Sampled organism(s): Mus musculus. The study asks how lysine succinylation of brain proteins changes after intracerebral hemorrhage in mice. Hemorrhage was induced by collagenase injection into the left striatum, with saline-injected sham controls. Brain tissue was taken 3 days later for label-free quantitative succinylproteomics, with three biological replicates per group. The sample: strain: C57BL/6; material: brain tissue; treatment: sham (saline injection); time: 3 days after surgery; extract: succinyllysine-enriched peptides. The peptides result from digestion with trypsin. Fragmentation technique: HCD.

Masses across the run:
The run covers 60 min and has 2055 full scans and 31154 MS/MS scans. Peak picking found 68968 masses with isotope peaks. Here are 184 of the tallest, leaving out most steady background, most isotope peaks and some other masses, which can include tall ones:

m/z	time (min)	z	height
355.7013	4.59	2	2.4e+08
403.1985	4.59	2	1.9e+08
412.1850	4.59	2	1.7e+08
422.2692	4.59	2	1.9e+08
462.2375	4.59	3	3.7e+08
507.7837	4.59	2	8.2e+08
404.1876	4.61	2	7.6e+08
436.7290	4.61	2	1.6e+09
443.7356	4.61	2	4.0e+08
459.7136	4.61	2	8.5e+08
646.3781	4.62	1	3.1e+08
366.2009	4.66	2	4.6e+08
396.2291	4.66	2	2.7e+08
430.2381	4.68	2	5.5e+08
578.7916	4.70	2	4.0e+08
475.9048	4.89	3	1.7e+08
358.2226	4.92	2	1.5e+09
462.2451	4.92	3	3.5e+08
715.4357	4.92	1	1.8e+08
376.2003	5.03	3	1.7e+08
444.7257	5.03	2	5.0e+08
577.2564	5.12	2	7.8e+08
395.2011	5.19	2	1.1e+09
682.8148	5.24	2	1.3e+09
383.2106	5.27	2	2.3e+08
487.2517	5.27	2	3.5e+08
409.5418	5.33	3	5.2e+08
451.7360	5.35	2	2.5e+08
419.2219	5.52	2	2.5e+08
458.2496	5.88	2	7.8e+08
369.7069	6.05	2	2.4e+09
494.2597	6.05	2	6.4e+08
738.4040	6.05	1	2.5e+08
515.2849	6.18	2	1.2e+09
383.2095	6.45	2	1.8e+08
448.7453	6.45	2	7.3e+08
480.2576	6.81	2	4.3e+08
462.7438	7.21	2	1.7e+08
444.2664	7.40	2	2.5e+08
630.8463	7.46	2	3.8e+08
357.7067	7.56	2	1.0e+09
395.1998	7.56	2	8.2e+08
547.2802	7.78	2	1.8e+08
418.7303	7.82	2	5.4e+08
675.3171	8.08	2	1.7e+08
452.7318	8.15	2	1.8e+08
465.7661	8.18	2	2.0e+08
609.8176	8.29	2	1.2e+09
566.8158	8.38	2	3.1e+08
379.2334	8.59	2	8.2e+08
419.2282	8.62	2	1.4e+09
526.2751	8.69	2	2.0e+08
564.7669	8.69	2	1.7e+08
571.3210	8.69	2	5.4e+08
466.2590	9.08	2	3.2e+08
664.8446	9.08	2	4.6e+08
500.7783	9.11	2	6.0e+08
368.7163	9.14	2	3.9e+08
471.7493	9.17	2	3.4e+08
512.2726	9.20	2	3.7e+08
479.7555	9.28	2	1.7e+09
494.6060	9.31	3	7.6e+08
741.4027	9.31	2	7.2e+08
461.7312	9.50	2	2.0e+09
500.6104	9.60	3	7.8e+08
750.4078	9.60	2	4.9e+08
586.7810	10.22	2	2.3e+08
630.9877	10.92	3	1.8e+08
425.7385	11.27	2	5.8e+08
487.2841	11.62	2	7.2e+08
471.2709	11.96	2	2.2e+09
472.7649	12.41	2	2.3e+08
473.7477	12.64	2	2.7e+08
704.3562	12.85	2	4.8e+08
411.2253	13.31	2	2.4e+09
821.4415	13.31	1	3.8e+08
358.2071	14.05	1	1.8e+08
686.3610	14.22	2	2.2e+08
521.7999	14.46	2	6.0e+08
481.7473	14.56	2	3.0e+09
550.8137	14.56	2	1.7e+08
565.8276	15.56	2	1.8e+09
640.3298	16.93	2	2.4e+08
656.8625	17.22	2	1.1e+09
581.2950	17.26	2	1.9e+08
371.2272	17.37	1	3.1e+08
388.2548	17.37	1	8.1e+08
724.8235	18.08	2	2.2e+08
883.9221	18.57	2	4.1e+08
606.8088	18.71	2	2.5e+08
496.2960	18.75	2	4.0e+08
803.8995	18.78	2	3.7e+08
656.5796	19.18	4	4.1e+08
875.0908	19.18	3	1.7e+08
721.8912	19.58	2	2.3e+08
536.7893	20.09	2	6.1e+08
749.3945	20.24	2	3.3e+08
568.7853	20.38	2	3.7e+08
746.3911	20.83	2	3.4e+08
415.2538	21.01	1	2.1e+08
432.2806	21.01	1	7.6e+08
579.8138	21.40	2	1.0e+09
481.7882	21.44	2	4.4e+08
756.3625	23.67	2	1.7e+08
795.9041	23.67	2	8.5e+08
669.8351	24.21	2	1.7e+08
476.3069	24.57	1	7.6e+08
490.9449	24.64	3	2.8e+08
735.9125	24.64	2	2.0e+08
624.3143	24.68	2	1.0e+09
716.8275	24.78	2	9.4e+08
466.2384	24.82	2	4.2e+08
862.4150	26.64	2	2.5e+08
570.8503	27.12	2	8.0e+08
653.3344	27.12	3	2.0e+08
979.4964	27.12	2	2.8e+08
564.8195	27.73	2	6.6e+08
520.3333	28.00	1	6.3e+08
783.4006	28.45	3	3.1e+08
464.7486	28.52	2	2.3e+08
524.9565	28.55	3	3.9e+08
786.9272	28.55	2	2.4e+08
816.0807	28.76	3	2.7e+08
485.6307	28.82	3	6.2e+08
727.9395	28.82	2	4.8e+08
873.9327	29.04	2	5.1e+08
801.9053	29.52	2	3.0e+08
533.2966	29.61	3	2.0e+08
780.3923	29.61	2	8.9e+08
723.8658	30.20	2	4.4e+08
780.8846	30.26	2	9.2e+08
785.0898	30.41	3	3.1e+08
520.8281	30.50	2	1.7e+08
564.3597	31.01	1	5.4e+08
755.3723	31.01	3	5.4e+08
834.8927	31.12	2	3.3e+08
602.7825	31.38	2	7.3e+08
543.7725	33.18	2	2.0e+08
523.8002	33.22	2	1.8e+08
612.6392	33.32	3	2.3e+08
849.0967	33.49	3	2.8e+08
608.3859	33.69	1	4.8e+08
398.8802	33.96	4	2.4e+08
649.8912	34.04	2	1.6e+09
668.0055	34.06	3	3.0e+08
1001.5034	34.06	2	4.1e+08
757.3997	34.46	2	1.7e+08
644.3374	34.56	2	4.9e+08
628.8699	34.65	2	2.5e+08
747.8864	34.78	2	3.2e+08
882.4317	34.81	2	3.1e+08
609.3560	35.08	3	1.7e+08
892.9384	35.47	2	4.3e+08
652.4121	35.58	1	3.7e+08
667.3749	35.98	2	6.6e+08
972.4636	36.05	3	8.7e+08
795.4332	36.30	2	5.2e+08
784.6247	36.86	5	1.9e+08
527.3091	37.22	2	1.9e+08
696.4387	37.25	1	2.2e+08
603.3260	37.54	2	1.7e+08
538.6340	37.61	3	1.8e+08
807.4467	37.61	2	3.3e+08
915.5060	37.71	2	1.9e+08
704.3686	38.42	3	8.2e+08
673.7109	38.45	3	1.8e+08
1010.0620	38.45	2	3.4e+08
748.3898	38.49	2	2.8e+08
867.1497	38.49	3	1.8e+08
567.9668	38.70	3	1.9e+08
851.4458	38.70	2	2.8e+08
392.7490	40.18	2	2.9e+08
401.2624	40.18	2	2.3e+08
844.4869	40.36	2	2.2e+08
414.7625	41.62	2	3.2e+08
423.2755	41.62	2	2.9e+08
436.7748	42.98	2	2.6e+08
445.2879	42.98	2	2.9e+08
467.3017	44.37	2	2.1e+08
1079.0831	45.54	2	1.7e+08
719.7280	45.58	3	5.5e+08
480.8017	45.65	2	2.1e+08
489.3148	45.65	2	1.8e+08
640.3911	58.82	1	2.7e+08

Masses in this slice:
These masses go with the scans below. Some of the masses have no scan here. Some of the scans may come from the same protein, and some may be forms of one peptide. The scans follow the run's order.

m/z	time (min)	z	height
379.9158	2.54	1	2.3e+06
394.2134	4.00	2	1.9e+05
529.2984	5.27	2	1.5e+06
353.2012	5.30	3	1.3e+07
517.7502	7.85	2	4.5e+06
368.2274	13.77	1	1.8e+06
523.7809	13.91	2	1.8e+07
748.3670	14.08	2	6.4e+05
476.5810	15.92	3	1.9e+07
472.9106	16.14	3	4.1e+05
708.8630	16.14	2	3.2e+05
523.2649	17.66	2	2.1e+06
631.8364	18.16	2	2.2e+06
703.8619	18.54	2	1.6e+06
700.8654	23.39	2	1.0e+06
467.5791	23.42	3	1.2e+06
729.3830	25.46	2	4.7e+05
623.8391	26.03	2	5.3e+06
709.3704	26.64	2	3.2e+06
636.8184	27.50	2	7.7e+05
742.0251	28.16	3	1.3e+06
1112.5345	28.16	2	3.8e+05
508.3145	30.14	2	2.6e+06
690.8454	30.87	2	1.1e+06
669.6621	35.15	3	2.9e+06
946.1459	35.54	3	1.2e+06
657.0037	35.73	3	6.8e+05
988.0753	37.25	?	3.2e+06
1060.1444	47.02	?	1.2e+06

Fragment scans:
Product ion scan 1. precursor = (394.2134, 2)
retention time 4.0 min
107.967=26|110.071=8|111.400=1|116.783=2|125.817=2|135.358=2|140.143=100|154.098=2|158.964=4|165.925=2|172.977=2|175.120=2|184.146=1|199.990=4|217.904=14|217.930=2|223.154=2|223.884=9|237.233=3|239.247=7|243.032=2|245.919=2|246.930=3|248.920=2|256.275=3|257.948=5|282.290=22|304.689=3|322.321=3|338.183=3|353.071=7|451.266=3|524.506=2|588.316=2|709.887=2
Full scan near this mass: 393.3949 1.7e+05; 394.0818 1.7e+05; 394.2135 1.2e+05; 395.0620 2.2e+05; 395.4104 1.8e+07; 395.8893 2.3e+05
Candidate: unassigned

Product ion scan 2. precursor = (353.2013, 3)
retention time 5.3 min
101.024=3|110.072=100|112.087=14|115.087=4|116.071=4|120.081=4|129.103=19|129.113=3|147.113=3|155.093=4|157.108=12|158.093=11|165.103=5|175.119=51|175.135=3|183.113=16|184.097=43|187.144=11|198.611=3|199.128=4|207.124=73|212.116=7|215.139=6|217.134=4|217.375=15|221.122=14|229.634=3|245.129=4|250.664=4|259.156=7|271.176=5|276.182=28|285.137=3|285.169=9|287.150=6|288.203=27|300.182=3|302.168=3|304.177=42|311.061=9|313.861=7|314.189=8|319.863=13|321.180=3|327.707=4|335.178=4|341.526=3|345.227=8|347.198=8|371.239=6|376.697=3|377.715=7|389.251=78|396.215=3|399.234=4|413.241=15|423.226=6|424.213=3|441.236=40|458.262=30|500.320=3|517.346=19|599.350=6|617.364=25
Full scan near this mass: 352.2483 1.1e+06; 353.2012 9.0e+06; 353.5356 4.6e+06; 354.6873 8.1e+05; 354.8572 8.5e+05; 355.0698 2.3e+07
Candidate: RFHK(succ)TLR
Certainty: almost certain
Other candidates: -
From: Hexokinase-1 (Hk1, P17710)
Annotated peaks: 110.072 -> imm(H); 389.251 -> y3+; 175.119 -> y1+; 304.177 -> b2+; 441.236 -> b3+; 276.182 -> a2+; 288.203 -> y2+; 617.364 -> y4+; 413.241 -> a3+; 112.087 -> imm(R-NH3); 221.122 -> b3++; 157.108 -> y1-H2O+; 187.144 -> int(TL-CO); 158.093 -> y1-NH3+; 347.198 -> prec-H2O+++; 377.715 -> y5++; 212.116 -> b3-H2O++; 599.350 -> y4-H2O+; 371.239 -> y3-H2O+; 287.150 -> b2-NH3+; 423.226 -> b3-H2O+; 215.139 -> int(TL); 271.176 -> y2-NH3+; 120.081 -> imm(F); 335.178 -> b4++; 424.213 -> b3-NH3+; 285.137 -> int(FH); 129.113 -> a1+; 376.697 -> b5-H2O++; 300.182 -> y4-H2O++

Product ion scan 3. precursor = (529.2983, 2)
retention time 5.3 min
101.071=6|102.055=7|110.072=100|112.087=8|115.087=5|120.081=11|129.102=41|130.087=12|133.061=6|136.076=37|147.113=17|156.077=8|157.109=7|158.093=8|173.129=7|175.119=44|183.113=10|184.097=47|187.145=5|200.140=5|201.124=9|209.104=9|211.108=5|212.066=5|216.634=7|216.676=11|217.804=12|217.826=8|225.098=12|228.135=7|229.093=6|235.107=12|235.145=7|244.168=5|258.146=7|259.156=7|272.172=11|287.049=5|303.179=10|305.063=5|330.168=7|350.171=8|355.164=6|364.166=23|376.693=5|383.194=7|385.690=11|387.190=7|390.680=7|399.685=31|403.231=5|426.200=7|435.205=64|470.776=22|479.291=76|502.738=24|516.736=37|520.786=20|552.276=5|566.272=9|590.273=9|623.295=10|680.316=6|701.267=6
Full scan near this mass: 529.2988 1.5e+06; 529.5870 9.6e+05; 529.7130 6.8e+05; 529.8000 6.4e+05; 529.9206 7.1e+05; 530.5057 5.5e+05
Candidate: RFHK(succ)TLR
Certainty: about even
Other candidates: -
From: Hexokinase-1 (Hk1, P17710), if the peptide is right
Annotated peaks: 110.072 -> imm(H); 175.119 -> y1+; 520.786 -> prec-NH3++; 120.081 -> imm(F); 112.087 -> imm(R-NH3); 158.093 -> y1-NH3+; 157.109 -> y1-H2O+; 376.693 -> b5-H2O++

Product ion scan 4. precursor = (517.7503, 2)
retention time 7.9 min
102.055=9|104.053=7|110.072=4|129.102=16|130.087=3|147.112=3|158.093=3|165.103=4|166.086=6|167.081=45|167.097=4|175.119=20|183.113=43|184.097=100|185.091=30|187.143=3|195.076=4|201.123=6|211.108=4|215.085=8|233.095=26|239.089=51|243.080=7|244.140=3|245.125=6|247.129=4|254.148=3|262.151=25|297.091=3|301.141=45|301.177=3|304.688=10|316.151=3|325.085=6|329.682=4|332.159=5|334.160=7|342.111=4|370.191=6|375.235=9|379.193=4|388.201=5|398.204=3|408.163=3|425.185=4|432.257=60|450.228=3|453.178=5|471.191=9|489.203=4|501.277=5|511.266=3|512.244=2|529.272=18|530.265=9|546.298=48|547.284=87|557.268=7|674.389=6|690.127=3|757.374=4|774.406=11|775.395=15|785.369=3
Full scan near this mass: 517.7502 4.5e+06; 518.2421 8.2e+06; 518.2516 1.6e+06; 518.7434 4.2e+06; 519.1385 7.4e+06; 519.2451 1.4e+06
Candidate: EMK(succ)NGLSR
Certainty: almost certain
Other candidates: -
From: Hexokinase-1 (Hk1, P17710)
Annotated peaks: 432.257 -> y4+; 546.298 -> y5+; 233.095 -> a2+; 262.151 -> y2+; 175.119 -> y1+; 529.272 -> y5-NH3+; 774.406 -> y6+; 471.191 -> b3-H2O+; 102.055 -> a1+; 375.235 -> y3+; 104.053 -> imm(M); 243.080 -> b2-H2O+; 245.125 -> y2-NH3+; 379.193 -> y6-NH3++; 489.203 -> b3+; 158.093 -> y1-NH3+; 244.140 -> y2-H2O+

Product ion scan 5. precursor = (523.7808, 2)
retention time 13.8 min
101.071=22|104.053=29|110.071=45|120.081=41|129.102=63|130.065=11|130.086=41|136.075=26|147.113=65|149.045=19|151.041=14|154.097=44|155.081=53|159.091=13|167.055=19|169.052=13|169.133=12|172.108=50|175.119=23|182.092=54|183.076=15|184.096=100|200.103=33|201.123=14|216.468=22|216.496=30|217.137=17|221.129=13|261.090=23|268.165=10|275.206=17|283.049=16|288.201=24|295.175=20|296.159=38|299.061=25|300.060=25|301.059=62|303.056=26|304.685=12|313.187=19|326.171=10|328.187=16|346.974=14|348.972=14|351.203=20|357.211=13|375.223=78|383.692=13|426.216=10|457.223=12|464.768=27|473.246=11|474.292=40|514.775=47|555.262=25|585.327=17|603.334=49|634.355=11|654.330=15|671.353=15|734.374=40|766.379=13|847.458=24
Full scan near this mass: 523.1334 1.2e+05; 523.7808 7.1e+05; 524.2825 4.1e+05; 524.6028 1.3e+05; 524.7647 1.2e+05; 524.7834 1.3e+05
Candidate: QALMEVK(succ)K
Certainty: almost certain
Other candidates: -
From: Hexokinase-1 (Hk1, P17710)
Annotated peaks: 375.223 -> y2+; 147.113 -> y1+; 129.102 -> y1-H2O+; 182.092 -> b2-H2O+; 172.108 -> a2+; 603.334 -> y4+; 514.775 -> prec-H2O++; 130.086 -> y1-NH3+; 474.292 -> y3+; 734.374 -> y5+; 296.159 -> b3-NH3+; 200.103 -> b2+; 104.053 -> imm(M); 555.262 -> b5-H2O+; 847.458 -> y6+; 261.090 -> int(ME); 101.071 -> a1+; 295.175 -> b3-H2O+; 313.187 -> b3+; 585.327 -> y4-H2O+; 328.187 -> int(VK(succ)); 183.076 -> b2-NH3+; 654.330 -> b6-H2O+; 357.211 -> y2-H2O+; 473.246 -> int(LMEV); 426.216 -> b4-H2O+

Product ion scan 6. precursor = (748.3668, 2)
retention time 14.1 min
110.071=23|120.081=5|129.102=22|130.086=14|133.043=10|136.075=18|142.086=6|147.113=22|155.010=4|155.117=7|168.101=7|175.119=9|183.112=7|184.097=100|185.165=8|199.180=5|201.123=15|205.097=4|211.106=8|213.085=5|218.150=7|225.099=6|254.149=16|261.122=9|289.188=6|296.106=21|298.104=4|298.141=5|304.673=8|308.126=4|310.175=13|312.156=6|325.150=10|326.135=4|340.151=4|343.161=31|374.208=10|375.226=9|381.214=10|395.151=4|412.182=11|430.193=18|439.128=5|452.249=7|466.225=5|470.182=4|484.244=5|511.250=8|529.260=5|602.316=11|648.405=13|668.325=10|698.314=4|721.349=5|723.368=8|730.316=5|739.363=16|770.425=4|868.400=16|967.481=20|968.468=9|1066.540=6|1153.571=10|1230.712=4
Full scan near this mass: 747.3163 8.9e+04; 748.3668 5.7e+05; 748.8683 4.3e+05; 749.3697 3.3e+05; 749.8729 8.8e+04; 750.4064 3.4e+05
Candidate: K(succ)NSVVEASEAAYK
Certainty: almost certain
Other candidates: -
From: 14-3-3 protein eta (Ywhah, P68510)
Annotated peaks: 343.161 -> b2+; 147.113 -> y1+; 129.102 -> y1-H2O+; 967.481 -> y9+; 430.193 -> b3+; 136.075 -> imm(Y); 739.363 -> y7+; 868.400 -> y8+; 201.123 -> a1+; 130.086 -> y1-NH3+; 310.175 -> y2+; 412.182 -> b3-H2O+; 325.150 -> b2-H2O+; 381.214 -> y3+; 1153.571 -> y11+; 668.325 -> y6+; 511.250 -> b4-H2O+; 452.249 -> y4+; 1066.540 -> y10+; 529.260 -> b4+; 484.244 -> y9++; 721.349 -> y7-H2O+; 326.135 -> b2-NH3+

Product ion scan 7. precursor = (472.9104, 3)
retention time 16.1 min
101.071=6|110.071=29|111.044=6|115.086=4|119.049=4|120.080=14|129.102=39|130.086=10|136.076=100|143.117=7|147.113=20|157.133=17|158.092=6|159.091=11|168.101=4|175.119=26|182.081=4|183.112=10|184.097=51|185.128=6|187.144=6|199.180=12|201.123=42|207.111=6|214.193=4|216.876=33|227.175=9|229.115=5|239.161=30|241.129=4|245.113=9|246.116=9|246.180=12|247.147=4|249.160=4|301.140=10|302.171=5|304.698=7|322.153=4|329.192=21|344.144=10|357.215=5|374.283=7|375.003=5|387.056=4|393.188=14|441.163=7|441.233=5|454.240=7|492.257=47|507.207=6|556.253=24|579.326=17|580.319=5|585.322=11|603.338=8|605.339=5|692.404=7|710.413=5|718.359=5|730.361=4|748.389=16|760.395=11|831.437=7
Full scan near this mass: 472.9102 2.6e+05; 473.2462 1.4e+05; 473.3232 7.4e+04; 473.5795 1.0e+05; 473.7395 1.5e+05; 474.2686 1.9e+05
Candidate: KIDK(succ)YLYAM(ox)R
Certainty: almost certain
Other candidates: -
From: Hexokinase-1 (Hk1, P17710)
Annotated peaks: 136.076 -> imm(Y); 492.257 -> y4-CH4SO+; 175.119 -> y1+; 556.253 -> y4+; 329.192 -> y3-CH4SO+; 748.389 -> b5+; 393.188 -> y3+; 585.322 -> b4+; 158.092 -> y1-NH3+; 507.207 -> int(DK(succ)Y); 357.215 -> b3+; 605.339 -> y5-CH4SO+; 322.153 -> y2+; 214.193 -> a2+

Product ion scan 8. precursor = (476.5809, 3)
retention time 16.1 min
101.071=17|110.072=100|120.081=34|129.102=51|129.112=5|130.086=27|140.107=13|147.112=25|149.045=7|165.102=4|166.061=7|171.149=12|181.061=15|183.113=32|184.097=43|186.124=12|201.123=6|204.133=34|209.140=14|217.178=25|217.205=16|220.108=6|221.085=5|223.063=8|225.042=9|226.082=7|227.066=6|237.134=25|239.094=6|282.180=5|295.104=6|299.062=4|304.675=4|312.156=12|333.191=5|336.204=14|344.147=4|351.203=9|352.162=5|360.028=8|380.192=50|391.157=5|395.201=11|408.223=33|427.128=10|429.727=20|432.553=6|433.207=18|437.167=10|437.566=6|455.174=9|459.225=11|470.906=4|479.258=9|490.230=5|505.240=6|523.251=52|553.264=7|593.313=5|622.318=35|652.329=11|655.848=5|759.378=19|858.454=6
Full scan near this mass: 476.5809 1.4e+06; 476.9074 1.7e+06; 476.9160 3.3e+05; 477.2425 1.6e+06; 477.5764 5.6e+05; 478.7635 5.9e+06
Candidate: not identified

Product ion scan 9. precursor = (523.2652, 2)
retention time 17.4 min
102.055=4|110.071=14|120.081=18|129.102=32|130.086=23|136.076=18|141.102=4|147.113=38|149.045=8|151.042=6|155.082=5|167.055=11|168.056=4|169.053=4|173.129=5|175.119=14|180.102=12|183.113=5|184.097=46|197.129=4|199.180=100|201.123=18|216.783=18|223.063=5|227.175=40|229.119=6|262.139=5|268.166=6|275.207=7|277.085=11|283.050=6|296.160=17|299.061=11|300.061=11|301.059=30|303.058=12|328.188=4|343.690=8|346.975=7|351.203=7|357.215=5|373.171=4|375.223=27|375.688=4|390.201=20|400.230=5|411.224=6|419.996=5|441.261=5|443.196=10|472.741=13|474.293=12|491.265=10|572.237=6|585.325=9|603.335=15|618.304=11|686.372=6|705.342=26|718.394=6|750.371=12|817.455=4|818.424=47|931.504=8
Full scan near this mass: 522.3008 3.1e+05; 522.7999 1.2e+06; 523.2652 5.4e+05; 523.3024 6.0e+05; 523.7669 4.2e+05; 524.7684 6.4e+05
Relative to scan 5, the neutral mass is about 1.03 Da lighter. Recurring here: that scan's y1+, y2+, y3+ and y4+.
Candidate: (pyro)-QALM(ox)EVK(succ)K
Certainty: almost certain
Other candidates: -
From: Hexokinase-1 (Hk1, P17710)
Annotated peaks: 147.113 -> y1+; 129.102 -> y1-H2O+; 375.223 -> y2+; 130.086 -> y1-NH3+; 296.160 -> b3+; 603.335 -> y4+; 750.371 -> y5+; 474.293 -> y3+; 491.265 -> prec-CH4SO++; 443.196 -> b4+; 585.325 -> y4-H2O+; 343.690 -> y5-CH4SO++; 268.166 -> a3+; 686.372 -> y5-CH4SO+; 572.237 -> b5+; 155.082 -> a2+; 357.215 -> y2-H2O+; 102.055 -> imm(E); 375.688 -> y5++

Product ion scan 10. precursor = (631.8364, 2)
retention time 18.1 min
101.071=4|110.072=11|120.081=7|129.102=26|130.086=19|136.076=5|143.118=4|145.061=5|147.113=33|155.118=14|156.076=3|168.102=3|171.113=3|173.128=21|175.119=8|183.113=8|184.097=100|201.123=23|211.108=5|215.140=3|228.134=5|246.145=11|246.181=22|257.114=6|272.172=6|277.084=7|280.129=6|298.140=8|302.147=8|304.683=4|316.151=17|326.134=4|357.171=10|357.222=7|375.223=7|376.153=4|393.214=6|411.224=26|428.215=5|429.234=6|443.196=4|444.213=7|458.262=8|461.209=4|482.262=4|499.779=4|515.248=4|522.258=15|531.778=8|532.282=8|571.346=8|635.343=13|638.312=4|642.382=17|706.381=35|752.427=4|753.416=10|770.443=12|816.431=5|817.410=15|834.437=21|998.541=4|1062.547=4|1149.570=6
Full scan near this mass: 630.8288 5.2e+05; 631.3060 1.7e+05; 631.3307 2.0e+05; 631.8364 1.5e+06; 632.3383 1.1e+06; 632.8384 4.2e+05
Candidate: LSK(succ)QALM(ox)EVK
Certainty: almost certain
Other candidates: -
From: Hexokinase-1 (Hk1, P17710)
Annotated peaks: 706.381 -> y6+; 147.113 -> y1+; 129.102 -> y1-H2O+; 411.224 -> b3-H2O+; 201.123 -> b2+; 246.181 -> y2+; 173.128 -> a2+; 834.437 -> y7+; 130.086 -> y1-NH3+; 642.382 -> y6-CH4SO+; 316.151 -> int(SK(succ)); 817.410 -> y7-NH3+; 522.258 -> y4+; 635.343 -> y5+; 770.443 -> y7-CH4SO+; 183.113 -> b2-H2O+; 532.282 -> y8++ M+1; 571.346 -> y5-CH4SO+; 531.778 -> y8++; 458.262 -> y4-CH4SO+; 298.140 -> int(SK(succ)-H2O); 375.223 -> y3+; 277.084 -> int(M(ox)E); 1149.570 -> y9+; 429.234 -> b3+; 816.431 -> y7-H2O+; 428.215 -> int(K(succ)QA); 1062.547 -> y8+; 515.248 -> int(SK(succ)QA); 499.779 -> y8-CH4SO++; 461.209 -> int(ALM(ox)E); 101.071 -> imm(Q); 376.153 -> int(M(ox)EV)

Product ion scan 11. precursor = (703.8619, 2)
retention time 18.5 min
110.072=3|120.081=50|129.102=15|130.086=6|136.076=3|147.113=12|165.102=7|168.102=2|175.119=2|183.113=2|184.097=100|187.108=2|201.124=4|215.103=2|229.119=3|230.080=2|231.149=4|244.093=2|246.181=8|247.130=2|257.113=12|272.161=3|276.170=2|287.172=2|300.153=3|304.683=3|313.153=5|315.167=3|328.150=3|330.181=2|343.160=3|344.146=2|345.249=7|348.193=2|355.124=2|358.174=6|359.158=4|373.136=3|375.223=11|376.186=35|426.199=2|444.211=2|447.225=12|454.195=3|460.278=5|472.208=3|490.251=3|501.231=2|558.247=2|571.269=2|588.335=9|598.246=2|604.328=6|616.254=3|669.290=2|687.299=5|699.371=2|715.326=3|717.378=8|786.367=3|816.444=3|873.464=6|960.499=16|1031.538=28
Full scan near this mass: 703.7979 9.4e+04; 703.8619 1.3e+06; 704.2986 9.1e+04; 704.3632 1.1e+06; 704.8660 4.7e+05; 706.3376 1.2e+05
Candidate: FK(succ)ASGVEGADVVK
Certainty: almost certain
Other candidates: -
From: Hexokinase-1 (Hk1, P17710)
Annotated peaks: 120.081 -> imm(F); 376.186 -> b2+; 1031.538 -> y11+; 960.499 -> y10+; 129.102 -> y1-H2O+; 147.113 -> y1+; 447.225 -> b3+; 588.335 -> y6+; 717.378 -> y7+; 246.181 -> y2+; 345.249 -> y3+; 873.464 -> y9+; 130.086 -> y1-NH3+; 358.174 -> b2-H2O+; 460.278 -> y4+; 359.158 -> b2-NH3+; 201.124 -> int(VE-CO); 343.160 -> int(GVEG); 315.167 -> int(ASGV); 272.161 -> int(K(succ)A-CO); 229.119 -> int(VE); 300.153 -> int(K(succ)A); 373.136 -> int(EGAD); 816.444 -> y8+; 444.211 -> int(K(succ)ASG); 244.093 -> int(GAD); 187.108 -> int(DV-CO); 215.103 -> int(DV); 699.371 -> y7-H2O+; 348.193 -> a2+

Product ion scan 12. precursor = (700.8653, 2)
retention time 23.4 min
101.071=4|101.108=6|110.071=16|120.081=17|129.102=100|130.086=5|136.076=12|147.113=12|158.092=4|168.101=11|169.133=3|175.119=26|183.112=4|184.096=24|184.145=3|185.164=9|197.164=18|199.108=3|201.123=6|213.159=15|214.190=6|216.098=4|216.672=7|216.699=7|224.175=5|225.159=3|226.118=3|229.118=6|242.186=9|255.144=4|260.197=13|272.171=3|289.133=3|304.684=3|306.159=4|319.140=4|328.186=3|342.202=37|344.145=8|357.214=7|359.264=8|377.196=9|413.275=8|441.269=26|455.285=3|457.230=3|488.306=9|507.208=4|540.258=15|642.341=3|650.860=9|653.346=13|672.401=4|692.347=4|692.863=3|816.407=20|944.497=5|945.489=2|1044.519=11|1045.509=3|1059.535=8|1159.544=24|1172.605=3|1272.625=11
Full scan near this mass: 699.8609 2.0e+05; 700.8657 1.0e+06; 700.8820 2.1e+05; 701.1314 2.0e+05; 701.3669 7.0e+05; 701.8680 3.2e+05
Relative to scan 7, the neutral mass is about 15.99 Da lighter. The peaks in common include that scan's b3+ and y1+. Shifted by that mass: scan 7's y2+ to 306.159, y3+ to 377.196, y4+ to 540.258.
Candidate: KIDK(succ)YLYAMR
Certainty: almost certain
Other candidates: -
From: Hexokinase-1 (Hk1, P17710)
Annotated peaks: 175.119 -> y1+; 1159.544 -> y8+; 816.407 -> y6+; 540.258 -> y4+; 653.346 -> y5+; 136.076 -> imm(Y); 1272.625 -> y9+; 1044.519 -> y7+; 242.186 -> b2+; 377.196 -> y3+; 357.214 -> b3+; 101.108 -> a1+; 214.190 -> a2+; 224.175 -> b2-H2O+; 507.208 -> int(DK(succ)Y); 692.347 -> prec-NH3++; 306.159 -> y2+; 158.092 -> y1-NH3+; 289.133 -> y2-NH3+; 457.230 -> int(IDK(succ)); 225.159 -> b2-NH3+

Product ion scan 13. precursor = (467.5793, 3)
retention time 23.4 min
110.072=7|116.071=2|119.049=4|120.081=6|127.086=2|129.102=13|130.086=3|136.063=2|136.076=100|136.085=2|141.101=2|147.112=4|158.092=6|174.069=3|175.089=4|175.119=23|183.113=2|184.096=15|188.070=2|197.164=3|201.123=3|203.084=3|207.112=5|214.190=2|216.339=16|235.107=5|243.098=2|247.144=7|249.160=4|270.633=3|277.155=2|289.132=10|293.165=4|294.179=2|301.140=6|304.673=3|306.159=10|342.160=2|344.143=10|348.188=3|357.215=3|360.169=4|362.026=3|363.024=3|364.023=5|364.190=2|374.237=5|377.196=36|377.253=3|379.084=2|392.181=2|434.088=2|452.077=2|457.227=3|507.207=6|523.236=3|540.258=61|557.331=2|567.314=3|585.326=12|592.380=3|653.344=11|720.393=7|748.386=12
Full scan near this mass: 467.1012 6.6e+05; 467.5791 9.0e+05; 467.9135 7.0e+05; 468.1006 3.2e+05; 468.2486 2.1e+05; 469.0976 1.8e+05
Same neutral mass as scan 12, at another charge and at about the same time. Recurring here: that scan's b3+, y1+, y2+, y3+, y4+ and y5+.
Candidate: KIDK(succ)YLYAMR
Certainty: almost certain
Other candidates: -
From: Hexokinase-1 (Hk1, P17710)
Annotated peaks: 136.076 -> imm(Y); 540.258 -> y4+; 377.196 -> y3+; 175.119 -> y1+; 585.326 -> b4+; 748.386 -> b5+; 653.344 -> y5+; 344.143 -> int(DK(succ)); 289.132 -> y2-NH3+; 306.159 -> y2+; 720.393 -> a5+; 158.092 -> y1-NH3+; 507.207 -> int(DK(succ)Y); 235.107 -> int(YA); 207.112 -> int(YA-CO); 293.165 -> b4++; 249.160 -> int(YL-CO); 360.169 -> y3-NH3+; 175.089 -> int(AM-CO); 567.314 -> b4-H2O+; 357.215 -> b3+; 523.236 -> y4-NH3+; 457.227 -> int(IDK(succ)); 203.084 -> int(AM); 270.633 -> y4++; 214.190 -> a2+; 392.181 -> int(K(succ)Y); 557.331 -> a4+; 277.155 -> int(YL)

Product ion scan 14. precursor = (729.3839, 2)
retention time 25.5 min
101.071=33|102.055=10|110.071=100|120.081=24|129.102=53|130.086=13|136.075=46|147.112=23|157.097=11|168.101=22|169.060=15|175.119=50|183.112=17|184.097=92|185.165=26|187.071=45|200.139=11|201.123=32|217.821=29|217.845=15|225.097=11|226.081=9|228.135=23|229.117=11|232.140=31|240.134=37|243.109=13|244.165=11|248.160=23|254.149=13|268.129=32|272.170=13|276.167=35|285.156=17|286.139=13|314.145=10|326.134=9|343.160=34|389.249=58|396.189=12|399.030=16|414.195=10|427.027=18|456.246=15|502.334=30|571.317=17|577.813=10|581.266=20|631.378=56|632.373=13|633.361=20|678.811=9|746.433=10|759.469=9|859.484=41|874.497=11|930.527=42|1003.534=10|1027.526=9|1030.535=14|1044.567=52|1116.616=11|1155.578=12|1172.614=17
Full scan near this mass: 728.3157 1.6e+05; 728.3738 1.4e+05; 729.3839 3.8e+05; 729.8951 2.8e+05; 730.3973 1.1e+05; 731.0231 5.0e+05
Candidate: EGVQNAK(succ)EILTR
Certainty: almost certain
Other candidates: -
From: Hexokinase-1 (Hk1, P17710)
Annotated peaks: 389.249 -> y3+; 631.378 -> y5+; 1044.567 -> y8+; 175.119 -> y1+; 187.071 -> b2+; 930.527 -> y7+; 859.484 -> y6+; 276.167 -> y2+; 101.071 -> imm(Q); 268.129 -> b3-H2O+; 502.334 -> y4+; 581.266 -> b6-H2O+; 285.156 -> int(GVQ); 1172.614 -> y9+; 169.060 -> b2-H2O+; 286.139 -> b3+; 396.189 -> b4-H2O+; 102.055 -> a1+; 414.195 -> b4+; 314.145 -> int(QNA); 577.813 -> y9-H2O++

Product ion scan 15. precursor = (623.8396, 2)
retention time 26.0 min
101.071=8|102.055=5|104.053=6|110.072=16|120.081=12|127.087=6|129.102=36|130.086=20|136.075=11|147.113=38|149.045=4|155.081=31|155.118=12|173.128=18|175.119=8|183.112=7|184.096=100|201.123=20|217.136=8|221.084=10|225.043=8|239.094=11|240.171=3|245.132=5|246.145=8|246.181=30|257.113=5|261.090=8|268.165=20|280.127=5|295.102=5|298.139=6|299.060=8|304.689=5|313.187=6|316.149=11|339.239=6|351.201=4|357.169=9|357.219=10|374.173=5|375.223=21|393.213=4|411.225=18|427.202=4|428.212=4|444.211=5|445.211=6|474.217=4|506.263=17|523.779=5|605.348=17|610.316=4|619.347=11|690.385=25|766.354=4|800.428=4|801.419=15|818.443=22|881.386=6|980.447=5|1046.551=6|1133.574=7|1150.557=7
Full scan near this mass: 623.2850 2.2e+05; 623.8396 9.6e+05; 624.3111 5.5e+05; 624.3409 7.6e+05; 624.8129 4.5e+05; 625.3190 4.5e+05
Against scan 10, this peptide measures about 15.99 Da lighter. Shared peaks include scan 10's b2+, y1+, y2+ and y3+. Moved by the same mass: scan 10's y4+ to 506.263, y5+ to 619.347, y6+ to 690.385, y7+ to 818.443, y8+ to 1046.551.
Candidate: LSK(succ)QALMEVK
Certainty: almost certain
Other candidates: -
From: Hexokinase-1 (Hk1, P17710)
Annotated peaks: 147.113 -> y1+; 129.102 -> y1-H2O+; 246.181 -> y2+; 690.385 -> y6+; 818.443 -> y7+; 375.223 -> y3+; 201.123 -> b2+; 130.086 -> y1-NH3+; 411.225 -> b3-H2O+; 173.128 -> a2+; 506.263 -> y4+; 801.419 -> y7-NH3+; 619.347 -> y5+; 101.071 -> imm(Q); 183.112 -> b2-H2O+; 445.211 -> int(ALME); 104.053 -> imm(M); 1046.551 -> y8+; 313.187 -> int(QAL); 444.211 -> int(SK(succ)Q); 102.055 -> imm(E); 374.173 -> int(LME); 523.779 -> y8++; 428.212 -> b7-NH3++; 800.428 -> y7-H2O+; 610.316 -> b5-H2O+

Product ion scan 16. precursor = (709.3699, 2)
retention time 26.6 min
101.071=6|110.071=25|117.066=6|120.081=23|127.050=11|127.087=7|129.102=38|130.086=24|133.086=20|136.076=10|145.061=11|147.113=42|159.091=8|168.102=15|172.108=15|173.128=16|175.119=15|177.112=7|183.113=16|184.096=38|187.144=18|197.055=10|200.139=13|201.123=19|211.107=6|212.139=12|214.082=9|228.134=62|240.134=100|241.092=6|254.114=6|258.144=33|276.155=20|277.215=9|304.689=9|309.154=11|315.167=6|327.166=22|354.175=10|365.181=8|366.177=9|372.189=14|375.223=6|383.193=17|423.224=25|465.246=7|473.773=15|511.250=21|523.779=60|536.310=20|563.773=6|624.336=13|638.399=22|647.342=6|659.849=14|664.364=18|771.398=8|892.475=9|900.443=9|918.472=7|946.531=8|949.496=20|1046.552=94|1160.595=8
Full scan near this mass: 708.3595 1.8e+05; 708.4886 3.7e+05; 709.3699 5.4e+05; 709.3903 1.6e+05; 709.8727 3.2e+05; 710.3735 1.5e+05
Candidate: GSLNPGK(succ)QLFEK
Certainty: almost certain
Other candidates: -
From: Hexokinase-1 (Hk1, P17710) (or a close relative)
Annotated peaks: 240.134 -> b3-H2O+; 1046.552 -> y8+; 228.134 -> int(LN); 523.779 -> y8++; 147.113 -> y1+; 129.102 -> y1-H2O+; 258.144 -> b3+; 423.224 -> y3+; 130.086 -> y1-NH3+; 120.081 -> imm(F); 511.250 -> int(PGK(succ)Q); 536.310 -> y4+; 949.496 -> y7+; 276.155 -> y2+; 201.123 -> int(SL); 664.364 -> y5+; 383.193 -> int(PGK(succ)); 173.128 -> int(SL-CO); 183.113 -> int(SL-H2O); 372.189 -> b4+; 624.336 -> int(PGK(succ)QL); 200.139 -> int(LN-CO); 145.061 -> b2+; 127.050 -> b2-H2O+; 354.175 -> b4-H2O+; 892.475 -> y6+; 1160.595 -> y9+; 771.398 -> int(PGK(succ)QLF); 315.167 -> int(SLN); 647.342 -> y5-NH3+; 101.071 -> imm(Q); 117.066 -> a2+

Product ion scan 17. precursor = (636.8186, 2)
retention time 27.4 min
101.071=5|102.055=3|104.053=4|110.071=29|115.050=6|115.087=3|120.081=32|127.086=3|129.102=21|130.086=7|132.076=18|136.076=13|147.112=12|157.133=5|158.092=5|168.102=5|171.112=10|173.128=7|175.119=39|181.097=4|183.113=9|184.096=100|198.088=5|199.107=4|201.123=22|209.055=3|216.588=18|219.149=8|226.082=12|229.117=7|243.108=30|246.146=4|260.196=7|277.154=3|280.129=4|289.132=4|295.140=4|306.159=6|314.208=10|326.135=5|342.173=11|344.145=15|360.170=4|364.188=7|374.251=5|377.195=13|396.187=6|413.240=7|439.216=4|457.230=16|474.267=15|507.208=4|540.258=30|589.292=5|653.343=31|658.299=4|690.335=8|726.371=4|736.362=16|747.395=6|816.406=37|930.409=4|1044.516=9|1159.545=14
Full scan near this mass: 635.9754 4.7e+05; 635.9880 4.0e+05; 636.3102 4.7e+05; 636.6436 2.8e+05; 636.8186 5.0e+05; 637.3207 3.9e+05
Against scan 12, this peptide measures about 128.09 Da lighter. The peaks in common include that scan's y1+, y2+, y3+, y4+, y5+, y6+, y7+ and y8+. Shifted by that mass: that scan's b3+ to 229.117 (b2+ here).
Candidate: IDK(succ)YLYAMR
Certainty: almost certain
Other candidates: -
From: Hexokinase-1 (Hk1, P17710)
Annotated peaks: 175.119 -> y1+; 816.406 -> y6+; 653.343 -> y5+; 540.258 -> y4+; 201.123 -> a2+; 457.230 -> b3+; 1159.545 -> y8+; 377.195 -> y3+; 136.076 -> imm(Y); 1044.516 -> y7+; 229.117 -> b2+; 306.159 -> y2+; 158.092 -> y1-NH3+; 439.216 -> b3-H2O+; 104.053 -> imm(M); 507.208 -> int(DK(succ)Y); 289.132 -> y2-NH3+; 360.170 -> y3-NH3+

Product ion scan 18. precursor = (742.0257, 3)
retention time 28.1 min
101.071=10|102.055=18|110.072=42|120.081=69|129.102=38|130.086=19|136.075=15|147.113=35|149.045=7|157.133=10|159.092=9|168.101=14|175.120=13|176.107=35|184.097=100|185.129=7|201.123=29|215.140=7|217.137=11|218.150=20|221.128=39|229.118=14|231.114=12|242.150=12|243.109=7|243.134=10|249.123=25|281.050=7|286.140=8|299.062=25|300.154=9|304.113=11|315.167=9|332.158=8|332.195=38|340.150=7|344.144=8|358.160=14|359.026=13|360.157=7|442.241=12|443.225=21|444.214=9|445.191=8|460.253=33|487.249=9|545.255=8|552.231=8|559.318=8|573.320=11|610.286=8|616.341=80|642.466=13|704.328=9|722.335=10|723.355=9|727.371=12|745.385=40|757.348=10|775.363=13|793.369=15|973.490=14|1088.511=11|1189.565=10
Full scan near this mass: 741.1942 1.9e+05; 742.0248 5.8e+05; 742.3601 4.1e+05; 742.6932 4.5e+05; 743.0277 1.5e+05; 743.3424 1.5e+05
Candidate: FTTSDVAAIETDK(succ)EGVQNAK
Certainty: almost certain
Other candidates: -
From: Hexokinase-1 (Hk1, P17710)
Annotated peaks: 616.341 -> y6+; 120.081 -> imm(F); 745.385 -> y7+; 221.128 -> a2+; 129.102 -> y1-H2O+; 332.195 -> y3+; 147.113 -> y1+; 460.253 -> y4+; 201.123 -> y2-NH3+; 249.123 -> b2+; 443.225 -> y4-NH3+; 218.150 -> y2+; 130.086 -> y1-NH3+; 102.055 -> imm(E); 793.369 -> b8+; 973.490 -> y8+; 358.160 -> int(K(succ)E); 775.363 -> b8-H2O+; 231.114 -> b2-H2O+; 442.241 -> y4-H2O+; 727.371 -> y7-H2O+; 242.150 -> int(VAA); 304.113 -> int(TSD); 1088.511 -> y9+; 722.335 -> b7+; 157.133 -> int(AI-CO); 243.134 -> int(IE); 1189.565 -> y10+; 101.071 -> imm(Q); 315.167 -> y3-NH3+; 704.328 -> b7-H2O+; 487.249 -> y8++; 344.144 -> int(DK(succ)); 559.318 -> y5+; 552.231 -> b5+; 332.158 -> b3-H2O+; 445.191 -> int(TDK(succ)); 286.140 -> int(DVA); 243.109 -> int(QN); 215.140 -> int(IE-CO); 340.150 -> int(K(succ)E-H2O); 185.129 -> int(AI)

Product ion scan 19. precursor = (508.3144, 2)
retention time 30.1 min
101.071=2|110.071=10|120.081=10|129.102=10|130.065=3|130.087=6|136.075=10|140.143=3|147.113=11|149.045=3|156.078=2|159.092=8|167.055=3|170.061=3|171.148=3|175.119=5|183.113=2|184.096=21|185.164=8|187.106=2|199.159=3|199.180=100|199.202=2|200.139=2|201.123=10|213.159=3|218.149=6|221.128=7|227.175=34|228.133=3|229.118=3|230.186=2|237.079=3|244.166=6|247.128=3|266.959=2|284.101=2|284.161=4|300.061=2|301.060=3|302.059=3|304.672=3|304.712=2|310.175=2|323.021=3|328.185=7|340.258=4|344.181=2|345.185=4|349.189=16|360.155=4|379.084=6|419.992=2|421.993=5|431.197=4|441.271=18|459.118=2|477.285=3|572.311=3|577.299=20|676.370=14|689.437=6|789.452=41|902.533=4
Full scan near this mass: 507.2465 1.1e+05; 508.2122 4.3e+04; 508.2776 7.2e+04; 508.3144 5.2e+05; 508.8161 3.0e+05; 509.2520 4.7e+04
Candidate: LILVK(succ)MAK
Certainty: almost certain
Other candidates: -
From: Hexokinase-1 (Hk1, P17710) (or a close relative)
Annotated peaks: 199.180 -> a2+; 789.452 -> y6+; 227.175 -> b2+; 577.299 -> y4+; 441.271 -> int(LVK(succ)); 349.189 -> y3+; 676.370 -> y5+; 147.113 -> y1+; 129.102 -> y1-H2O+; 201.123 -> y2-NH3+; 185.164 -> int(LV-CO); 328.185 -> int(VK(succ)); 218.149 -> y2+; 130.087 -> y1-NH3+; 902.533 -> y7+; 360.155 -> int(K(succ)M); 431.197 -> int(K(succ)MA); 340.258 -> b3+; 572.311 -> int(LVK(succ)M); 213.159 -> int(LV); 200.139 -> y2-H2O+

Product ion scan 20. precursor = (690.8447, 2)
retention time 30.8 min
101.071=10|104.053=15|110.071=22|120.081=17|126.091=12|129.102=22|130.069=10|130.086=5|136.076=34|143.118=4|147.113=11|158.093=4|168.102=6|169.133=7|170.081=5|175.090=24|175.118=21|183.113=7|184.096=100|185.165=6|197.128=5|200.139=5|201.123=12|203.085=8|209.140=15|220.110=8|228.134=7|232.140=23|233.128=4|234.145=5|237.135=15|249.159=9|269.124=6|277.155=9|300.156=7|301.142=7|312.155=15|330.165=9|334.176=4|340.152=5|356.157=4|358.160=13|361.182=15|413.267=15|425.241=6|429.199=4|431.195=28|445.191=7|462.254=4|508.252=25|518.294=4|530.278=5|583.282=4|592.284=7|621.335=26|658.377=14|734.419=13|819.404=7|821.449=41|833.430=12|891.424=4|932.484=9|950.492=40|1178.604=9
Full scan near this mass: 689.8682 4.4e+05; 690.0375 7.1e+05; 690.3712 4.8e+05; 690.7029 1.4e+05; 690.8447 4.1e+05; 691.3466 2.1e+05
Candidate: MAK(succ)ESLLFEGR
Certainty: almost certain
Other candidates: -
From: Hexokinase-1 (Hk1, P17710)
Annotated peaks: 821.449 -> y7+; 950.492 -> y8+; 431.195 -> b3+; 621.335 -> y5+; 508.252 -> y4+; 175.090 -> a2+; 232.140 -> y2+; 175.118 -> y1+; 120.081 -> imm(F); 104.053 -> imm(M); 312.155 -> int(ESL-H2O); 361.182 -> y3+; 734.419 -> y6+; 932.484 -> y8-H2O+; 330.165 -> int(ESL); 1178.604 -> y9+; 203.085 -> b2+; 445.191 -> int(K(succ)ES); 429.199 -> int(AK(succ)E); 158.093 -> y1-NH3+

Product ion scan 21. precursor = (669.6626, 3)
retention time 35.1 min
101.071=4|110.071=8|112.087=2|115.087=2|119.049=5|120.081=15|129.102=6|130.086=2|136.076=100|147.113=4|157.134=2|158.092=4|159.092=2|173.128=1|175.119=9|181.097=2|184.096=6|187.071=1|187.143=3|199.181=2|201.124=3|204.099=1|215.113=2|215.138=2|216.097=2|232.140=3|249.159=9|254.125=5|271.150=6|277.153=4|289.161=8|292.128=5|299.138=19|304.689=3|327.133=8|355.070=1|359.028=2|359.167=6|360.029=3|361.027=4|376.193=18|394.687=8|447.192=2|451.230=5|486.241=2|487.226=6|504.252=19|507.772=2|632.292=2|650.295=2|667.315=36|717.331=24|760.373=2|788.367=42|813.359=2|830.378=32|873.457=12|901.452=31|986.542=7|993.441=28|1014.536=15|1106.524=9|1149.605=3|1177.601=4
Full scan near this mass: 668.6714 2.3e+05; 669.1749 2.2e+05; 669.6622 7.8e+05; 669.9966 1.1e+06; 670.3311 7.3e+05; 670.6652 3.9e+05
Candidate: NRPSFDAILYYYQSGGR
Certainty: almost certain
Other candidates: -
From: Potassium voltage-gated channel subfamily A member 6 (Kcna6, Q61923) (or a close relative)
Annotated peaks: 136.076 -> imm(Y); 788.367 -> b7+; 667.315 -> y6+; 830.378 -> y7+; 901.452 -> b8+; 993.441 -> y8+; 717.331 -> b6+; 299.138 -> int(YY-CO); 504.252 -> y5+; 376.193 -> y4+; 120.081 -> imm(F); 1014.536 -> b9+; 873.457 -> a8+; 175.119 -> y1+; 249.159 -> int(LY-CO); 1106.524 -> y9+; 394.687 -> b7++; 289.161 -> y3+; 327.133 -> int(YY); 986.542 -> a9+; 487.226 -> y5-NH3+; 271.150 -> b2+; 359.167 -> b6++; 254.125 -> b2-NH3+; 451.230 -> b8++; 292.128 -> int(YQ); 1177.601 -> b10+; 277.153 -> int(LY); 158.092 -> y1-NH3+; 101.071 -> imm(Q); 1149.605 -> a10+; 232.140 -> y2+; 486.241 -> y5-H2O+; 112.087 -> imm(R-NH3); 760.373 -> a7+; 507.772 -> b9++; 216.097 -> int(QS); 215.113 -> y2-NH3+; 813.359 -> y7-NH3+; 187.071 -> int(DA)

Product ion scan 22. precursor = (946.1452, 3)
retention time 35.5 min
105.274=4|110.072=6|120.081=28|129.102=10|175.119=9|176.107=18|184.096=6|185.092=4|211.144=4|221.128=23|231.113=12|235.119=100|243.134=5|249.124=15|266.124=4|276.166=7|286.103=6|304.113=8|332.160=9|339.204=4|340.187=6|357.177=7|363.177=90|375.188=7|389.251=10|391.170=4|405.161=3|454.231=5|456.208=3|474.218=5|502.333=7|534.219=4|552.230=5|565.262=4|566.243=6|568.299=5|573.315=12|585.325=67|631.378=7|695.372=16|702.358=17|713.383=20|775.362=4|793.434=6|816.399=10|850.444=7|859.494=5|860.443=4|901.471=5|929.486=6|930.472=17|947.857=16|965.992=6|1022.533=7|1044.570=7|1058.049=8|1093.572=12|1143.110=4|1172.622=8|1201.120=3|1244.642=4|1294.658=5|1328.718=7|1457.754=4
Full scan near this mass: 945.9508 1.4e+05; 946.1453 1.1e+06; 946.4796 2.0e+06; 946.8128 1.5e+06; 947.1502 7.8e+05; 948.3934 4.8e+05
Relative to scan 18, the neutral mass is about 612.36 Da heavier. Recurring here: scan 18's b2+ and b5+. Shifted by that mass, divided by the ion's charge: that scan's y8++ to 793.434 (y13++ here).
Candidate: FTTSDVAAIETDKEGVQNAK(succ)EILTR
Certainty: almost certain
Other candidates: -
From: Hexokinase-1 (Hk1, P17710)
Annotated peaks: 120.081 -> imm(F); 221.128 -> a2+; 249.124 -> b2+; 231.113 -> b2-H2O+; 1093.572 -> y19++; 389.251 -> y3+; 332.160 -> b3-H2O+; 175.119 -> y1+; 304.113 -> int(TSD); 1058.049 -> y18++; 1172.622 -> y9+; 357.177 -> int(DVAA); 502.333 -> y4+; 1044.570 -> y8+; 631.378 -> y5+; 276.166 -> y2+; 1022.533 -> y17++; 1328.718 -> y11+; 965.992 -> y16++; 793.434 -> y13++; 286.103 -> int(TSD-H2O); 859.494 -> y6+; 1294.658 -> y23++; 552.230 -> b5+; 474.218 -> int(ETDK); 901.471 -> y15++; 534.219 -> b5-H2O+; 1457.754 -> y12+; 1143.110 -> y20++; 775.362 -> b8-H2O+; 405.161 -> int(TTSD)

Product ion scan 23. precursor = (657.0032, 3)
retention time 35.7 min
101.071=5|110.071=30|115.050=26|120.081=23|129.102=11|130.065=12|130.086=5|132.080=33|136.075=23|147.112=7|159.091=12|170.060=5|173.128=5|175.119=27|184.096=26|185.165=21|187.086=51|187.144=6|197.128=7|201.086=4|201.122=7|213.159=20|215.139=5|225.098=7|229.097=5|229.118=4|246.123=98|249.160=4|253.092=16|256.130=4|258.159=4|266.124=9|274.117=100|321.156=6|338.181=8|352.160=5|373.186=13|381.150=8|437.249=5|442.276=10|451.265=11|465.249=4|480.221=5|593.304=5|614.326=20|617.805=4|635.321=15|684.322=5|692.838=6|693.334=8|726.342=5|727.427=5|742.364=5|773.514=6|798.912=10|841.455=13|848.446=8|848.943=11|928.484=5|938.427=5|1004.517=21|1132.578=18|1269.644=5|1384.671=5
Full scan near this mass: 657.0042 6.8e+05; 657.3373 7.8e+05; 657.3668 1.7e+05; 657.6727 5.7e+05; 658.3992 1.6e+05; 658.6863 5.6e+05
Candidate: SWVLVDHQYNIYLYR
Certainty: almost certain
Other candidates: -
From: Tubulin--tyrosine ligase (Ttl, P38585)
Annotated peaks: 274.117 -> b2+; 246.123 -> a2+; 110.071 -> imm(H); 175.119 -> y1+; 136.075 -> imm(Y); 185.165 -> int(VL-CO); 1004.517 -> y7+; 614.326 -> y4+; 213.159 -> int(VL); 1132.578 -> y8+; 253.092 -> int(DH); 635.321 -> y9++; 841.455 -> y6+; 373.186 -> b3+; 159.091 -> imm(W); 848.943 -> y13++ M+1; 451.265 -> y3+; 798.912 -> y12++; 266.124 -> int(HQ); 848.446 -> y13++; 381.150 -> int(DHQ); 338.181 -> y2+; 693.334 -> y10++ M+1; 225.098 -> int(DH-CO); 692.838 -> y10++; 321.156 -> y2-NH3+; 352.160 -> int(VDH); 1384.671 -> y10+; 684.322 -> y10-NH3++; 1269.644 -> y9+; 742.364 -> y11++; 480.221 -> int(VDHQ); 101.071 -> imm(Q)

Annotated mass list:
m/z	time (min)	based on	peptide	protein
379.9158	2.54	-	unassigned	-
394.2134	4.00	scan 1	unassigned	-
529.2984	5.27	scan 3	RFHK(succ)TLR (uncertain)	Hk1, if the peptide is right
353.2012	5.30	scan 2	RFHK(succ)TLR	Hk1
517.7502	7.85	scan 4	EMK(succ)NGLSR	Hk1
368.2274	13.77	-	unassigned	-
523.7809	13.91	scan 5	QALMEVK(succ)K	Hk1
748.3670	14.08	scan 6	K(succ)NSVVEASEAAYK	Ywhah
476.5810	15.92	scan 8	unassigned	-
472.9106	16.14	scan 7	KIDK(succ)YLYAM(ox)R	Hk1
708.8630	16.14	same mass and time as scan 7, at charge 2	KIDK(succ)YLYAM(ox)R	Hk1
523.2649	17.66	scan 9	(pyro)-QALM(ox)EVK(succ)K	Hk1
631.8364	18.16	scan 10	LSK(succ)QALM(ox)EVK	Hk1
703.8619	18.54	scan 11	FK(succ)ASGVEGADVVK	Hk1
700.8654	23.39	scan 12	KIDK(succ)YLYAMR	Hk1
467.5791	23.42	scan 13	KIDK(succ)YLYAMR	Hk1
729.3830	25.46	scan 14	EGVQNAK(succ)EILTR	Hk1
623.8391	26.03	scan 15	LSK(succ)QALMEVK	Hk1
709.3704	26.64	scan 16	GSLNPGK(succ)QLFEK	Hk1 (or a close relative)
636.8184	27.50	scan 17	IDK(succ)YLYAMR	Hk1
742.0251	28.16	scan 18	FTTSDVAAIETDK(succ)EGVQNAK	Hk1
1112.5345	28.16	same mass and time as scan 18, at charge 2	FTTSDVAAIETDK(succ)EGVQNAK	Hk1
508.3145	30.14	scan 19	LILVK(succ)MAK	Hk1 (or a close relative)
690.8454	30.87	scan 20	MAK(succ)ESLLFEGR	Hk1
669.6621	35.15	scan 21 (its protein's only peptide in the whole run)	NRPSFDAILYYYQSGGR	Kcna6 (or a close relative) (rests on one peptide)
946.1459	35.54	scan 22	FTTSDVAAIETDKEGVQNAK(succ)EILTR	Hk1
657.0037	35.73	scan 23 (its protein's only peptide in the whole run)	SWVLVDHQYNIYLYR	Ttl (rests on one peptide)
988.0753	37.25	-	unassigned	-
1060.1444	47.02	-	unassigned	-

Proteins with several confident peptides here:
- Scans 2, 4, 5, 7, 9, 10, 11, 12, 13, 14, 15, 16, 17, 18, 19, 20 and 22: 13 peptides of Hexokinase-1 (Hk1, P17710). These scans cover residues 77-86, 102-109, 231-243, 340-351, 364-379, 390-414, 482-488 and 535-545 of its 974 residues. 2 of the peptides could also come from a close relative. Scan 3 may belong here too.